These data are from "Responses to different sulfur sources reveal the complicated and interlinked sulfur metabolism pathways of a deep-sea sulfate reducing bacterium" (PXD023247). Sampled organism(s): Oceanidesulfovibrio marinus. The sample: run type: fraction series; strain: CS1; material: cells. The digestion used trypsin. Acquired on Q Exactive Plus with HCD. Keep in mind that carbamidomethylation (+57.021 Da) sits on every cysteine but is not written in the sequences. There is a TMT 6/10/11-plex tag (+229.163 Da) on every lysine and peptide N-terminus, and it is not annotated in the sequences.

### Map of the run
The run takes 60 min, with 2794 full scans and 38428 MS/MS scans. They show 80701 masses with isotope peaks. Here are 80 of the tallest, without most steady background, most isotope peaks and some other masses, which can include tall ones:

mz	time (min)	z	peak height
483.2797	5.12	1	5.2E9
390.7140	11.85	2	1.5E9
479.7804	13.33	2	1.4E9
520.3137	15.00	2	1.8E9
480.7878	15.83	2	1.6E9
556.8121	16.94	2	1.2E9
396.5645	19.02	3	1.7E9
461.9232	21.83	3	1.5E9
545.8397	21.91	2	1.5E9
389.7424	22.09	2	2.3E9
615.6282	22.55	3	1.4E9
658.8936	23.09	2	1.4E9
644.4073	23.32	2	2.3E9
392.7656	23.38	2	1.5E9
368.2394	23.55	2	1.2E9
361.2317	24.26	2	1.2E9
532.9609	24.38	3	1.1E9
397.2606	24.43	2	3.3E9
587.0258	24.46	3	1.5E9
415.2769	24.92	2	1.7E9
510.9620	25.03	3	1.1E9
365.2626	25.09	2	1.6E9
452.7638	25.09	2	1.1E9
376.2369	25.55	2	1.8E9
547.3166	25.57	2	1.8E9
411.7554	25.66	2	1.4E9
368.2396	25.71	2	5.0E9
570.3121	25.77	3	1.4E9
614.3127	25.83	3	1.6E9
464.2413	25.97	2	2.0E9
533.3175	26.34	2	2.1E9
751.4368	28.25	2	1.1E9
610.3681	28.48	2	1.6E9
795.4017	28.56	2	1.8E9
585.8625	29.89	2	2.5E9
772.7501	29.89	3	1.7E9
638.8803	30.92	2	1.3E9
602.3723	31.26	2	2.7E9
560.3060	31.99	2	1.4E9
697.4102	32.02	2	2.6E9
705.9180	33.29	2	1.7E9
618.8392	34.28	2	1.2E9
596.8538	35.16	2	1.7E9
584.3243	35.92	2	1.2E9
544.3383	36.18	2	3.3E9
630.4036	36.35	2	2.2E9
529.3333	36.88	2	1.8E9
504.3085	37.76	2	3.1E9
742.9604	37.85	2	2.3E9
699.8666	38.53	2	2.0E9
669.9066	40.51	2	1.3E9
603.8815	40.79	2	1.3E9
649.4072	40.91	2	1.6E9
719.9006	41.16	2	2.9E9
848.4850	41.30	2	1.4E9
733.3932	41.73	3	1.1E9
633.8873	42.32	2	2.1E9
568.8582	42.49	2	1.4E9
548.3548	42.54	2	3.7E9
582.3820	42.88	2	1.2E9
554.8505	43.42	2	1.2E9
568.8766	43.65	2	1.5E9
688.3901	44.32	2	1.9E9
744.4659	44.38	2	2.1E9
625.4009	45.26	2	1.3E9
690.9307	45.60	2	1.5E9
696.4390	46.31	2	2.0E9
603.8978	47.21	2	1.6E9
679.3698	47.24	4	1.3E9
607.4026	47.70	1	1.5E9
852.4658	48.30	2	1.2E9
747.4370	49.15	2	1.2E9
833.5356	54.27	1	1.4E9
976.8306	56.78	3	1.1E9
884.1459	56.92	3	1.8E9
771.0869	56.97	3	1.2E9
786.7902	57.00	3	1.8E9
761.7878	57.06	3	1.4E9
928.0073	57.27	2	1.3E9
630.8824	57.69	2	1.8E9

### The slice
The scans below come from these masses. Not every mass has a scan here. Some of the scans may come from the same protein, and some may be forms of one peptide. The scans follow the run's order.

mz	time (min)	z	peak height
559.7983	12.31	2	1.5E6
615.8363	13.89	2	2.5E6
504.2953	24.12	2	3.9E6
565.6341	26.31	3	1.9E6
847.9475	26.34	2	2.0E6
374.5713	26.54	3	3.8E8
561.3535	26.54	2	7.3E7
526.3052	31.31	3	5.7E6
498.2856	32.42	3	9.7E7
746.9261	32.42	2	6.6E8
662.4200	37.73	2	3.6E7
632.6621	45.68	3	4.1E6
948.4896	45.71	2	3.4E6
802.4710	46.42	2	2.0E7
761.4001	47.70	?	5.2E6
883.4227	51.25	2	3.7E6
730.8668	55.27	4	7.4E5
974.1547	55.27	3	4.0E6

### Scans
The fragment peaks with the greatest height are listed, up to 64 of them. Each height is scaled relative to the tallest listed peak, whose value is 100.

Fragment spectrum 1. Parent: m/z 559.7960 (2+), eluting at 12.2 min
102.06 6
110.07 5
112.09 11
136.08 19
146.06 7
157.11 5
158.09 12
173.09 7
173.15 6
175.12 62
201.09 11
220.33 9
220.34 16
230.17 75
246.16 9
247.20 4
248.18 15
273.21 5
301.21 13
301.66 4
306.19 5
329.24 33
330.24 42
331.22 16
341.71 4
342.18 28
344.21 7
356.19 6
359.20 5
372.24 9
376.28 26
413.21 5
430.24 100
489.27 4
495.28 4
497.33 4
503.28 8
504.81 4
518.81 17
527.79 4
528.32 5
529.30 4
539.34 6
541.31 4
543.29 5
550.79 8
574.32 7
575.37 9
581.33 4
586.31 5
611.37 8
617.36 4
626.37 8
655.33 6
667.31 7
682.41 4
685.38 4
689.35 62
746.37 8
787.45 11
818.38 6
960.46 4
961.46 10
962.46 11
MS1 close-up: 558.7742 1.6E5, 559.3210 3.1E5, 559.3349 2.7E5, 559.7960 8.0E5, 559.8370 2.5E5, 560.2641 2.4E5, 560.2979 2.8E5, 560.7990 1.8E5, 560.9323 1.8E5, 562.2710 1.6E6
Proposed sequence: AAMADGPTR
Posterior probability: 0.99
Peak assignments: y4 = 430.24; tag ion = 230.17; b5 = 689.35; y1 = 175.12; b1 = 301.21; y1-NH3 = 158.09; immonium R-NH3 = 112.09; b2 = 372.24; b3 = 503.28; precursor-H2O(2+) = 550.79; b6 = 746.37; b4 = 574.32; y8 = 818.38; y3-NH3 = 356.19; a1 = 273.21; y4-NH3 = 413.21; y1-H2O = 157.11

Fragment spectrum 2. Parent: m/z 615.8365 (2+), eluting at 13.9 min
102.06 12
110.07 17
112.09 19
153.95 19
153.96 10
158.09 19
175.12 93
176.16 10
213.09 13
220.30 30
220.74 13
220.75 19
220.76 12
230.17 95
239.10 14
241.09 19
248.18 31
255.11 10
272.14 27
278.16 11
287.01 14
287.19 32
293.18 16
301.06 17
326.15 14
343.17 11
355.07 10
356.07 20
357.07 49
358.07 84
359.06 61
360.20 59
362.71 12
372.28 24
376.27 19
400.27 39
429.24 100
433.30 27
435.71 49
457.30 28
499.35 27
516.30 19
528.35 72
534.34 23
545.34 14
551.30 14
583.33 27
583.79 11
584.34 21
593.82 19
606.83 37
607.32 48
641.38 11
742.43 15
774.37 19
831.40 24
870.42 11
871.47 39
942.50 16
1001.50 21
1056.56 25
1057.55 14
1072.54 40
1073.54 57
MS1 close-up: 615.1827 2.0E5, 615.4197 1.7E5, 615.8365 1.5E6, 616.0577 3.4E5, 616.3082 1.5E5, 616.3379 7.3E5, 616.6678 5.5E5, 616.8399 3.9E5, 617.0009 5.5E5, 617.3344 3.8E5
Proposed sequence: GLGPSTEANR
Posterior probability: 0.99
Peak assignments: tag ion = 230.17; y1 = 175.12; y3 = 360.20; precursor-NH3(2+) = 607.32; b2 = 400.27; b7 = 871.47; precursor-H2O(2+) = 606.83; b1 = 287.19; b3 = 457.30; y2-NH3 = 272.14; b9 = 1056.56; y8 = 831.40; a2 = 372.28; y1-NH3 = 158.09; immonium R-NH3 = 112.09; y7 = 774.37; b8 = 942.50; b6 = 742.43; immonium E = 102.06; y3-NH3 = 343.17; b5 = 641.38

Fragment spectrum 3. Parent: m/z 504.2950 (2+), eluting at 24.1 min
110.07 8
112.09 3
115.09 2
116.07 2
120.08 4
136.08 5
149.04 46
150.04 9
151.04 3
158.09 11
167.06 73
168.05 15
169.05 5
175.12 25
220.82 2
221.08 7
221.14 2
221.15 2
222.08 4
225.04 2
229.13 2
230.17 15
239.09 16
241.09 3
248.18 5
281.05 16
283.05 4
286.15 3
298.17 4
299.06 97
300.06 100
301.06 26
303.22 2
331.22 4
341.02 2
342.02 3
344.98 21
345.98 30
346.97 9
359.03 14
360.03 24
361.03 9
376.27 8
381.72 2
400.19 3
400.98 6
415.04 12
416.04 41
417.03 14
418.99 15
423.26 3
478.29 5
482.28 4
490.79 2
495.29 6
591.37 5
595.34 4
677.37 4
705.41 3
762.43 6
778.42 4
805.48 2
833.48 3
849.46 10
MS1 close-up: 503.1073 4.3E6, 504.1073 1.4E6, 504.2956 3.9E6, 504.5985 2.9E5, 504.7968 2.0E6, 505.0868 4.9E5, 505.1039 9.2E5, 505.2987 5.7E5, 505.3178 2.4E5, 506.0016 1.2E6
Proposed sequence: TFLNGAR
Posterior probability: 0.90
Peak assignments: y1 = 175.12; tag ion = 230.17; y1-NH3 = 158.09; b5 = 762.43; precursor-H2O(2+) = 495.29; b2 = 478.29; b3 = 591.37; b1 = 331.22; y6 = 677.37; immonium F = 120.08; b6 = 833.48; b4 = 705.41; immonium R-NH3 = 112.09; y3-NH3 = 286.15; y4-NH3 = 400.19; y2-NH3 = 229.13; a1 = 303.22; a6 = 805.48

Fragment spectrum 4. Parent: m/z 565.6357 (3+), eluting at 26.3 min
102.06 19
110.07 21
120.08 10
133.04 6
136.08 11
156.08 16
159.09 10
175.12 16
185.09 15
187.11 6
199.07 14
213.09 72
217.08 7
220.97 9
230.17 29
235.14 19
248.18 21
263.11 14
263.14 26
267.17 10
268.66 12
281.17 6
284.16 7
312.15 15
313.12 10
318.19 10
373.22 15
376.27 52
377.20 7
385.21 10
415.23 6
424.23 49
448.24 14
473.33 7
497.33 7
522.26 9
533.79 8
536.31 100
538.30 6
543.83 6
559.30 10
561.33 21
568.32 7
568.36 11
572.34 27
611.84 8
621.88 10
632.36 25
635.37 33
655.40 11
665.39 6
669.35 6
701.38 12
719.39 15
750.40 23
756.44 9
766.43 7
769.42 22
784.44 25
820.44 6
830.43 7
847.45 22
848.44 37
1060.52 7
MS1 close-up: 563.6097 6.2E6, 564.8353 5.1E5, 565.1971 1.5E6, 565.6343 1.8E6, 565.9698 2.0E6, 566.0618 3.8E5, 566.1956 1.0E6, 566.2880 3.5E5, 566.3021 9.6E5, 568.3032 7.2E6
Proposed sequence: M(+15.99)ALASEPDVCK
Posterior probability: 0.99
Peak assignments: y2 = 536.31; internal PD = 213.09; y1 = 376.27; y5(2+) = 424.23; b6 = 848.44; y3 = 635.37; tag ion = 230.17; b6-CH4SO = 784.44; b4 = 632.36; y4 = 750.40; y5 = 847.45; b3 = 561.33; immonium E = 102.06; internal PD-CO = 185.09; internal PDV = 312.15; b5 = 719.39; internal SE-H2O = 199.07; b2 = 448.24; y2(2+) = 268.66; b5-H2O = 701.38; b5-CH4SO = 655.40; b4-CH4SO = 568.36; y3(2+) = 318.19; b3-CH4SO = 497.33; b1 = 377.20; b6-H2O = 830.43; internal SE = 217.08; b8 = 1060.52; a6 = 820.44; immonium C(cam) = 133.04; y5-H2O(2+) = 415.23

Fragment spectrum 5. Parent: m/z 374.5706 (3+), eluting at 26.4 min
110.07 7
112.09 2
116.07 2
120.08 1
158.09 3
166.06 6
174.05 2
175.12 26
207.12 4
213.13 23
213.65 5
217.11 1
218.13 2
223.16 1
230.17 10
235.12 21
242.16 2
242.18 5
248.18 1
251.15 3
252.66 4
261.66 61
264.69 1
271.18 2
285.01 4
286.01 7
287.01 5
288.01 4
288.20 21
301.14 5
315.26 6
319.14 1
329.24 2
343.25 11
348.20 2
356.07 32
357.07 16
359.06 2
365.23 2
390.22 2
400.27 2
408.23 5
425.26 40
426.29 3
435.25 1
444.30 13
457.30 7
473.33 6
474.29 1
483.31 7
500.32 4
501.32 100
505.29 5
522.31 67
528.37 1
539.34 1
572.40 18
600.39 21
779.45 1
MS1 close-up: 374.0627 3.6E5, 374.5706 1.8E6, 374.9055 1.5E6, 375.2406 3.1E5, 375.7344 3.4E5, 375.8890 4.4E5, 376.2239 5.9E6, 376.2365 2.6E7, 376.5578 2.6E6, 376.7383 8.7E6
Proposed sequence: ITGVPHLR
Posterior probability: 0.99
Peak assignments: b3 = 501.32; y4 = 522.31; y4(2+) = 261.66; y3 = 425.26; y1 = 175.12; y3(2+) = 213.13; internal PH = 235.12; b4 = 600.39; y2 = 288.20; a4 = 572.40; b2 = 444.30; b1 = 343.25; tag ion = 230.17; immonium H = 110.07; b3-H2O = 483.31; a1 = 315.26; a3 = 473.33; y4-NH3 = 505.29; y3-NH3 = 408.23; internal PH-CO = 207.12; y1-NH3 = 158.09; b2-H2O = 426.29; internal HL = 251.15; y2-NH3 = 271.18; internal PHL = 348.20; immonium R-NH3 = 112.09; internal HL-CO = 223.16; y7 = 779.45; b7(2+) = 474.29

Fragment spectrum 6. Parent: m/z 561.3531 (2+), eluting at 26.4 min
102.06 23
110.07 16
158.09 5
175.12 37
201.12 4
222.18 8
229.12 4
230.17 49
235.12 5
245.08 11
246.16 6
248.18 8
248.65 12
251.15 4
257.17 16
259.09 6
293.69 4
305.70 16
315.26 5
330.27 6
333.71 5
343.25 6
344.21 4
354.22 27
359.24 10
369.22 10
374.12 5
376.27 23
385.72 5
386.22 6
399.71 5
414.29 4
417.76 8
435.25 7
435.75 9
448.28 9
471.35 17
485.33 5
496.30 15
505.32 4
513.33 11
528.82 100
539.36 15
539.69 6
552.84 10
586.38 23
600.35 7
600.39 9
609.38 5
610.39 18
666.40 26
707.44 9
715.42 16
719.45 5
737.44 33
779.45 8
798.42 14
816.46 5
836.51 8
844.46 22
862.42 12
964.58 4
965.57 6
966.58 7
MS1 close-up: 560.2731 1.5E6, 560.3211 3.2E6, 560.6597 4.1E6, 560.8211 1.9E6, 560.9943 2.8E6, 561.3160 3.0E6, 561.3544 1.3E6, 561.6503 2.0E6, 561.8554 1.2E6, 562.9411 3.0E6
The same neutral mass as scan 5, at another charge and at about the same time. Recurring here: scan 5's b1, b4, y1 and y7.
Proposed sequence: ITGVPHLR
Posterior probability: 0.90
Peak assignments: tag ion = 230.17; y1 = 175.12; immonium H = 110.07; precursor-NH3(2+) = 552.84; b4 = 600.39; y7 = 779.45; b6(2+) = 417.76; b1 = 343.25; a1 = 315.26; y1-NH3 = 158.09

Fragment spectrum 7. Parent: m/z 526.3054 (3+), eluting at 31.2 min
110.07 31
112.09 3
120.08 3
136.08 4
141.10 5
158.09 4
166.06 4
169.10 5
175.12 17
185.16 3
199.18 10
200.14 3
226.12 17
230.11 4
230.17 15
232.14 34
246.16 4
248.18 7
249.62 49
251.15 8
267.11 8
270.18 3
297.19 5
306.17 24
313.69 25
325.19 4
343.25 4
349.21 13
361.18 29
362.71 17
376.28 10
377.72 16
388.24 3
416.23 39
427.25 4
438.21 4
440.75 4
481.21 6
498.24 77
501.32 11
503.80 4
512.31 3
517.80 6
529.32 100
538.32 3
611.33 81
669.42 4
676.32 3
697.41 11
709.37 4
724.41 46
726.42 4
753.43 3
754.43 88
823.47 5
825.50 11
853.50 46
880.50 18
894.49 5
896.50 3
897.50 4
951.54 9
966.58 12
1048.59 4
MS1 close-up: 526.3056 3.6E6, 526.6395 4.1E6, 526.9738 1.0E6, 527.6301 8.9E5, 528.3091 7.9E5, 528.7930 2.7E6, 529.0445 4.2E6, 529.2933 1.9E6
Proposed sequence: GEIPAGVIIHEGR
Posterior probability: 0.99
Peak assignments: b3 = 529.32; b6 = 754.43; y5 = 611.33; y4 = 498.24; y4(2+) = 249.62; b7 = 853.50; y6 = 724.41; b2 = 416.23; y2 = 232.14; immonium H = 110.07; y3 = 361.18; y5(2+) = 306.17; y8 = 880.50; y6(2+) = 362.71; y1 = 175.12; internal PAG = 226.12; tag ion = 230.17; b8 = 966.58; b5 = 697.41; a3 = 501.32; a7 = 825.50; y9 = 951.54; internal HE = 267.11; internal IH = 251.15; y4-NH3 = 481.21; internal PA = 169.10; y7 = 823.47; internal PA-CO = 141.10; internal PAGV = 325.19; y1-NH3 = 158.09; y8(2+) = 440.75; a5 = 669.42; y10 = 1048.59; immonium R-NH3 = 112.09; a2 = 388.24; internal GVI = 270.18

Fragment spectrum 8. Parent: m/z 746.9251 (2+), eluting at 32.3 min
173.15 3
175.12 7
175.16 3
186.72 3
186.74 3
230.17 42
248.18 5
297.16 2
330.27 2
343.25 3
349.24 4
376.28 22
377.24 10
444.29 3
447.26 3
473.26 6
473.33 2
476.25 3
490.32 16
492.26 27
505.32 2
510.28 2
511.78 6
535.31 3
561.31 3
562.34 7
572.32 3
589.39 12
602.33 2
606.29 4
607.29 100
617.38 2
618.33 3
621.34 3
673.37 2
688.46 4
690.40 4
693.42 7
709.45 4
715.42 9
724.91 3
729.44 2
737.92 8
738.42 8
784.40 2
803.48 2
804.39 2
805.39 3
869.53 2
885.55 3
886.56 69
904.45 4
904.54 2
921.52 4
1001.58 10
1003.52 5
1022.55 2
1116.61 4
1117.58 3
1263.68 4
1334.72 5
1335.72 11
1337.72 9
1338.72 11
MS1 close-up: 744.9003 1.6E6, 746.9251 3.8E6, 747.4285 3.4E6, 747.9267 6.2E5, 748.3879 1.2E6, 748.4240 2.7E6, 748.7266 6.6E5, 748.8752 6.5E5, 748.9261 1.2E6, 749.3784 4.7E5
Proposed sequence: FDDPTVVNK
Posterior probability: 0.99
Peak assignments: b3 = 607.29; y6 = 886.56; tag ion = 230.17; b2 = 492.26; y1 = 376.28; y2 = 490.32; y3 = 589.39; y7 = 1001.58; b1 = 377.24; precursor-NH3(2+) = 738.42; precursor-H2O(2+) = 737.92; b7 = 1003.52; a1 = 349.24; y8 = 1116.61; y4 = 688.46; b8 = 1117.58; b5 = 805.39; y6-NH3 = 869.53

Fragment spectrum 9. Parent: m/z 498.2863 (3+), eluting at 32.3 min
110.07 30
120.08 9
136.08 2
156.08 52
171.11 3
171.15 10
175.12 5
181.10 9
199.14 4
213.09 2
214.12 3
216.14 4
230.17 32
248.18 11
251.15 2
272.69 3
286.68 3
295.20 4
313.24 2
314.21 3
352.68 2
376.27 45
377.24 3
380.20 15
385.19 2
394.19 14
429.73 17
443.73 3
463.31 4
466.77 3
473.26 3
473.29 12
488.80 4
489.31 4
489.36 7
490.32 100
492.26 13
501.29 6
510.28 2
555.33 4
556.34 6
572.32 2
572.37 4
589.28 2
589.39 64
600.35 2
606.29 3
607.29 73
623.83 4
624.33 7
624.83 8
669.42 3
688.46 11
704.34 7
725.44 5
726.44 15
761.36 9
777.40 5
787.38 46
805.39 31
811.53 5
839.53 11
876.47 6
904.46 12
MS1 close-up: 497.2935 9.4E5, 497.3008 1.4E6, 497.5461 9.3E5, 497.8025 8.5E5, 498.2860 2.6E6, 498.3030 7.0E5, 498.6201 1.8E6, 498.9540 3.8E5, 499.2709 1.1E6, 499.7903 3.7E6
Same neutral mass as scan 8, in a different charge state and at about the same time. The peaks in common include scan 8's b1, b2, b3, b5, y1, y2, y3 and y4.
Proposed sequence: FDDPTVVNK
Posterior probability: 0.99
Peak assignments: y2 = 490.32; b3 = 607.29; y3 = 589.39; b5-H2O = 787.38; y1 = 376.27; tag ion = 230.17; b5 = 805.39; b2 = 492.26; b6 = 904.46; y2-NH3 = 473.29; y4 = 688.46; internal VV-CO = 171.15; immonium F = 120.08; b4 = 704.34; a6 = 876.47; a5 = 777.40; y3-NH3 = 572.37; y3(2+) = 295.20; internal VV = 199.14; b1 = 377.24; internal VN = 214.12; y3-NH3(2+) = 286.68; b3-H2O = 589.28; internal DP = 213.09

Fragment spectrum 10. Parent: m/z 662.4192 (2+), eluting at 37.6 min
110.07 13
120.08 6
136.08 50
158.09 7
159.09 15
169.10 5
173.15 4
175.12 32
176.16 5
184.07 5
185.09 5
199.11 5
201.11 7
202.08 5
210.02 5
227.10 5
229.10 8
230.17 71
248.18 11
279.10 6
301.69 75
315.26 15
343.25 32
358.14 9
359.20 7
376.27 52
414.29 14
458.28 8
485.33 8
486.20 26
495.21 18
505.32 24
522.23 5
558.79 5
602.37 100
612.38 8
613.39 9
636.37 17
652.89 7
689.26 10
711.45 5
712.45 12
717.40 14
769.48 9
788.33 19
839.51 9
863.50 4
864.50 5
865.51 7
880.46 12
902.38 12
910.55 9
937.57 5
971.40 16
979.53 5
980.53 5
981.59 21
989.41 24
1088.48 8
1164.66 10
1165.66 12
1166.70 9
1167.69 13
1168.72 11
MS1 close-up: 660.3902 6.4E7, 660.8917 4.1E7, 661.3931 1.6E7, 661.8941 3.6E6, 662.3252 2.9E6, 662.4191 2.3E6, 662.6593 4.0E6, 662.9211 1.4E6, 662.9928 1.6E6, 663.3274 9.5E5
Proposed sequence: LAAGAVGPALVR
Posterior probability: 0.99
Peak assignments: tag ion = 230.17; y1 = 175.12; b1 = 343.25; y11 = 981.59; a1 = 315.26; b2 = 414.29; b6 = 712.45; b7 = 769.48; y10 = 910.55; b5 = 613.39; y9 = 839.51; y6 = 612.38; b3 = 485.33; y1-NH3 = 158.09; y7 = 711.45; b9 = 937.57

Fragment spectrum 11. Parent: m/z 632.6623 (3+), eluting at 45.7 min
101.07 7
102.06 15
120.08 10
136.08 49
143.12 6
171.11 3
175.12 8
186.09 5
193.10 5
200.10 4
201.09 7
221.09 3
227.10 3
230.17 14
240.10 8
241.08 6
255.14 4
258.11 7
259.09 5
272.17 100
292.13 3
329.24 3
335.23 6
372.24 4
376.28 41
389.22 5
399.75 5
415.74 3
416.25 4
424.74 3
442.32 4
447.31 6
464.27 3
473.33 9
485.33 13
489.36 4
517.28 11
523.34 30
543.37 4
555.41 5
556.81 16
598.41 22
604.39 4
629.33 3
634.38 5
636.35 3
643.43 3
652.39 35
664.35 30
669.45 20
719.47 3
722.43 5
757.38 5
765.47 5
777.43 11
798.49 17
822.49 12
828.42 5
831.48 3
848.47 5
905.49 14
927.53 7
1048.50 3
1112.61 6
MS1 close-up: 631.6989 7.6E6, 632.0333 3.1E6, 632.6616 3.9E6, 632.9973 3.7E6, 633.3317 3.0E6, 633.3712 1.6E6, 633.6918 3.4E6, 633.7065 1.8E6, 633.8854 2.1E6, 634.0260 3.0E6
Proposed sequence: ASEFIAGYAQELDPR
Posterior probability: 0.99
Peak assignments: y2 = 272.17; immonium Y = 136.08; b4 = 664.35; immonium E = 102.06; b7 = 905.49; tag ion = 230.17; b3 = 517.28; b5 = 777.43; immonium F = 120.08; y1 = 175.12; immonium Q = 101.07; b6 = 848.47; y6 = 757.38; y7 = 828.42; internal FIAG = 389.22; y2-NH3 = 255.14; y5 = 629.33; y9 = 1048.50; internal AGY = 292.13; a4 = 636.35

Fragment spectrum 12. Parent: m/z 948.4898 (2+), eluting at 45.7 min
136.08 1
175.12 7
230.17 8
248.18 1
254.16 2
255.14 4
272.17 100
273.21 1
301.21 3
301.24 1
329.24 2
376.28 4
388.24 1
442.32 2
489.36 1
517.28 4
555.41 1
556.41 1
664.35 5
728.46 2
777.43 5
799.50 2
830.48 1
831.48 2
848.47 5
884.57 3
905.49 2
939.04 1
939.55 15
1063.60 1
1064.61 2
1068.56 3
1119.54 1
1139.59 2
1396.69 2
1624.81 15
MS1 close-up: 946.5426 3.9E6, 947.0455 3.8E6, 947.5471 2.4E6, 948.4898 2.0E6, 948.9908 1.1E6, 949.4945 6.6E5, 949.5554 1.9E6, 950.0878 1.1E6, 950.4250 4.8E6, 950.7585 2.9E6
Same neutral mass as scan 11, in a different charge state and at about the same time. The peaks in common include that scan's b3, b4, b5, b6, b7, y1 and y2.
Proposed sequence: ASEFIAGYAQELDPR
Posterior probability: 0.99
Peak assignments: y2 = 272.17; b13 = 1624.81; tag ion = 230.17; y1 = 175.12; b5 = 777.43; b6 = 848.47; b4 = 664.35; y2-NH3 = 255.14; b3 = 517.28; b1 = 301.21; b8 = 1068.56; b7 = 905.49; y2-H2O = 254.16; b9 = 1139.59; b11 = 1396.69; immonium Y = 136.08; a1 = 273.21; y10 = 1119.54; b2 = 388.24

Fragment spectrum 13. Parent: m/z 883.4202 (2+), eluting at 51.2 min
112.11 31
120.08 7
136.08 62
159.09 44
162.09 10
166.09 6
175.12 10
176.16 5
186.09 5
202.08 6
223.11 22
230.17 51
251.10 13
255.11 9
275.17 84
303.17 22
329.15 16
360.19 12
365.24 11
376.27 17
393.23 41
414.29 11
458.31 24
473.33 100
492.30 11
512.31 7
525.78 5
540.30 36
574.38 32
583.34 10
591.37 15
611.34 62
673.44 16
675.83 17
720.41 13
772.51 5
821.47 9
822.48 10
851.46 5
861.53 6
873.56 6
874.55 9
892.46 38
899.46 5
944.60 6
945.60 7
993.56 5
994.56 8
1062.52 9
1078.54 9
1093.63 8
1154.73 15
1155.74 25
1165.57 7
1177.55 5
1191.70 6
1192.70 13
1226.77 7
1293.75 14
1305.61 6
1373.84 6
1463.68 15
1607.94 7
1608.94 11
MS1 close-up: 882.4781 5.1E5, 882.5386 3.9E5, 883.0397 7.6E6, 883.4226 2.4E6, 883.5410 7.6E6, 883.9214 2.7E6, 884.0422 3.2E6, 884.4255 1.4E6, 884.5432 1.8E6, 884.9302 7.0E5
Proposed sequence: YVVEGDWSNASYF
Posterior probability: 0.99
Peak assignments: immonium Y = 136.08; tag ion = 230.17; immonium W = 159.09; b1 = 393.23; b6 = 892.46; y2 = 329.15; b3 = 591.37; b4 = 720.41; a1 = 365.24; b2 = 492.30; b7 = 1078.54; b8 = 1165.57; immonium F = 120.08; y1 = 166.09

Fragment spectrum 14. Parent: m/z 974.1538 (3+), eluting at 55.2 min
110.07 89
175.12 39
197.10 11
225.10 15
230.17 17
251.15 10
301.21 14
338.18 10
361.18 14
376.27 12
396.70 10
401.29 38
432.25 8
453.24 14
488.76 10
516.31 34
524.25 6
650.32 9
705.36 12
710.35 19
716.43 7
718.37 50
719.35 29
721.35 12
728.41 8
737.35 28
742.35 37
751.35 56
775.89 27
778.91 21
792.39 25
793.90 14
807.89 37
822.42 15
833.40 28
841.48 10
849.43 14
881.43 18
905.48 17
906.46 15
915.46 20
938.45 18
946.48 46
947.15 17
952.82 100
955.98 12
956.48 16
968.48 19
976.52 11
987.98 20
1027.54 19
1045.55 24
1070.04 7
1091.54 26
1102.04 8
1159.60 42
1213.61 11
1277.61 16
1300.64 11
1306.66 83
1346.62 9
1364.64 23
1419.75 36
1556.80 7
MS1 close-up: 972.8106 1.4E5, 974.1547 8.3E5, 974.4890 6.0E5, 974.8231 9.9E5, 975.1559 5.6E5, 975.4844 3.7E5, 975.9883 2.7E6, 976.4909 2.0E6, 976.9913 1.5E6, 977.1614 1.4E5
Proposed sequence: AMM(+15.99)AAALADGESHLFNVLDSDDLIR
Posterior probability: 0.95
Peak assignments: precursor-CH4SO(3+) = 952.82; immonium H = 110.07; y11 = 1306.66; b13(2+) = 751.35; y6 = 718.37; y8 = 946.48; y10 = 1159.60; y1 = 175.12; y3 = 401.29; b14(2+) = 807.89; b13-H2O(2+) = 742.35; y12 = 1419.75; y4 = 516.31; y7 = 833.40; b9 = 1091.54; b6 = 792.39; y9 = 1045.55; b12 = 1364.64; y13(2+) = 778.91; b17(2+) = 987.98; y16(2+) = 915.46; y9-H2O = 1027.54; precursor-NH3(3+) = 968.48; b16(2+) = 938.45; b15(2+) = 881.43; tag ion = 230.17; b7 = 905.48; b11 = 1277.61; y14(2+) = 822.42; y16-H2O(2+) = 906.46; internal SH = 225.10; b1 = 301.21; b5 = 721.35; b8 = 976.52; b11-CH4SO = 1213.61; b12-CH4SO = 1300.64; internal SH-CO = 197.10; internal SHL = 338.18; b7-CH4SO = 841.48; internal HL = 251.15; b4 = 650.32; b12-H2O = 1346.62; b2 = 432.25; b19(2+) = 1102.04; y13 = 1556.80

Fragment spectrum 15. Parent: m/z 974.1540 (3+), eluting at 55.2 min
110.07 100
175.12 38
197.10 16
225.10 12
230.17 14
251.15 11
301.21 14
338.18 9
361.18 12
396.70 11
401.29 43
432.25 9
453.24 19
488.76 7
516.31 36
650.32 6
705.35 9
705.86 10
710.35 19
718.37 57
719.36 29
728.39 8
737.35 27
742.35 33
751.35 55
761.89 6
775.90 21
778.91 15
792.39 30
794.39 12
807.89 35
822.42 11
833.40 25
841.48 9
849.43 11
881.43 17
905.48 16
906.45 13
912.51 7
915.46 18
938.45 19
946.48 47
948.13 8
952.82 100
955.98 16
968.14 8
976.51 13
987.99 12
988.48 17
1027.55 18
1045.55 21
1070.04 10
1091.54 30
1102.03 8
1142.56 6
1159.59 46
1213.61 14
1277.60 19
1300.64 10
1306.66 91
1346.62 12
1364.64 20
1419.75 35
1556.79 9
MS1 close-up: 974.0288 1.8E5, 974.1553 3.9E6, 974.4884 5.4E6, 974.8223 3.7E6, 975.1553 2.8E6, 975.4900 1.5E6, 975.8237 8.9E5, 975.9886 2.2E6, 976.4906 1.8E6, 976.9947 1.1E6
Same precursor as scan 14 and at about the same time. Recurring here: scan 14's y9, y10, y11, y12, y13, y13(2+), y14(2+) and y16(2+).
Proposed sequence: AMM(+15.99)AAALADGESHLFNVLDSDDLIR
Posterior probability: 0.95
Peak assignments: immonium H = 110.07; precursor-CH4SO(3+) = 952.82; y11 = 1306.66; y6 = 718.37; b13(2+) = 751.35; y8 = 946.48; y10 = 1159.59; y3 = 401.29; y1 = 175.12; y4 = 516.31; y12 = 1419.75; b14(2+) = 807.89; b13-H2O(2+) = 742.35; b9 = 1091.54; b6 = 792.39; y7 = 833.40; y9 = 1045.55; b12 = 1364.64; b16(2+) = 938.45; b11 = 1277.60; y9-H2O = 1027.55; y16(2+) = 915.46; b15(2+) = 881.43; b17(2+)+i = 988.48; b7 = 905.48; internal SH-CO = 197.10; y13(2+) = 778.91; tag ion = 230.17; b11-CH4SO = 1213.61; b1 = 301.21; y16-H2O(2+) = 906.45; b8 = 976.51; b12-H2O = 1346.62; internal SH = 225.10; b17(2+) = 987.99; y14(2+) = 822.42; internal HL = 251.15; b12-CH4SO = 1300.64; b2 = 432.25; b7-CH4SO = 841.48; internal SHL = 338.18; y13 = 1556.79; b19(2+) = 1102.03; b6-CH4SO = 728.39; precursor-H2O(3+) = 968.14; b8-CH4SO = 912.51; b4 = 650.32; y10-NH3 = 1142.56

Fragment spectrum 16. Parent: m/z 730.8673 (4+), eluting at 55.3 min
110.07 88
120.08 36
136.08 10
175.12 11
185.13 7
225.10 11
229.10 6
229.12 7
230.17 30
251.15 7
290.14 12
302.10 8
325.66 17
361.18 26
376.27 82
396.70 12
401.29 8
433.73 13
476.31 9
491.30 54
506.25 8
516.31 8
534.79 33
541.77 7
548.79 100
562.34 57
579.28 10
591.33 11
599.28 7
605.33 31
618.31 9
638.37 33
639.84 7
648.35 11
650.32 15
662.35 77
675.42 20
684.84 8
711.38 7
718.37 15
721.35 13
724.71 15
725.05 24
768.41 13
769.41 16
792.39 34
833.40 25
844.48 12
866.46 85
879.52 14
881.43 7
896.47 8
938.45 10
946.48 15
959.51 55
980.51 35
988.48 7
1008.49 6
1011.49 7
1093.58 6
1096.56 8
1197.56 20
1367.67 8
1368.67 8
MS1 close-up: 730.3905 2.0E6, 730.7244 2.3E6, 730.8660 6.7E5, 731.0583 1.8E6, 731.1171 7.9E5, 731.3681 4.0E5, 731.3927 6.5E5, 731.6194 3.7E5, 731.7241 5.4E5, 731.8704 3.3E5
The same neutral mass as scan 15, in a different charge state and at about the same time. The peaks in common include that scan's b15(2+), b16(2+), y1, y3, y4, y6, y7 and y8.
Proposed sequence: AMM(+15.99)AAALADGESHLFNVLDSDDLIR
Posterior probability: 0.55
Other candidates: AM(+15.99)MAAALADGESHLFNVLDSDDLIR, 0.40
Peak assignments (first sequence): immonium H = 110.07; immonium F = 120.08; b6 = 792.39; tag ion = 230.17; y7 = 833.40; y8 = 946.48; y6 = 718.37; b4 = 650.32; b5 = 721.35; y1 = 175.12; b16(2+) = 938.45; b3 = 579.28; internal DGE = 302.10; y3 = 401.29; y4 = 516.31; b15(2+) = 881.43; y18(2+) = 1008.49
Probable second peptide in the scan: VFYEQDADLGFLADK/3 at m/z 730.39, with y1 = 376.27; b2 = 476.31; y2 = 491.30; y3 = 562.34; y4 = 675.42; b4 = 768.41; y6 = 879.52; b5 = 896.47; b6 = 1011.49; b8 = 1197.56; b10 = 1367.67

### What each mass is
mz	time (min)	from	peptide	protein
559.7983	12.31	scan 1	AAMADGPTR	aroA
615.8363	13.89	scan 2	GLGPSTEANR	mqnD
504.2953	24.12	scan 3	TFLNGAR	mqnD
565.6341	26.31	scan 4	M(+15.99)ALASEPDVCK	mqnD
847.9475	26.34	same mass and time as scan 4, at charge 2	M(+15.99)ALASEPDVCK	mqnD
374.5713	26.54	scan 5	ITGVPHLR	aroA
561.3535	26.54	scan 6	ITGVPHLR	aroA
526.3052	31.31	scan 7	GEIPAGVIIHEGR	mqnD
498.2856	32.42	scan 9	FDDPTVVNK	aroA
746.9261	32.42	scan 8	FDDPTVVNK	aroA
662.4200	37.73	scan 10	LAAGAVGPALVR	aroA
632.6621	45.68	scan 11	ASEFIAGYAQELDPR	mqnD
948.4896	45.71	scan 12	ASEFIAGYAQELDPR	mqnD
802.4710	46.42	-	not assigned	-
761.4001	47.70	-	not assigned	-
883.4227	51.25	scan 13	YVVEGDWSNASYF	aroA
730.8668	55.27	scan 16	AMM(+15.99)AAALADGESHLFNVLDSDDLIR (site uncertain)	aroA
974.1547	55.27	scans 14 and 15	AMM(+15.99)AAALADGESHLFNVLDSDDLIR	aroA

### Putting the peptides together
- Scans 1, 5, 6, 8, 9, 10, 13, 14, 15 and 16: 6 peptides of 3-phosphoshikimate 1-carboxyvinyltransferase (aroA, A0ABX6NGV2). These scans cover residues 22-46, 258-282, 343-359 and 429-437 of its 455 residues.
- Scans 2, 3, 4, 7, 11 and 12: 5 peptides of 1,4-dihydroxy-6-naphtoate synthase (mqnD, A0ABX6NHB3). These scans cover residues 49-59, 126-135, 150-162, 225-239 and 266-272 of its 286 residues.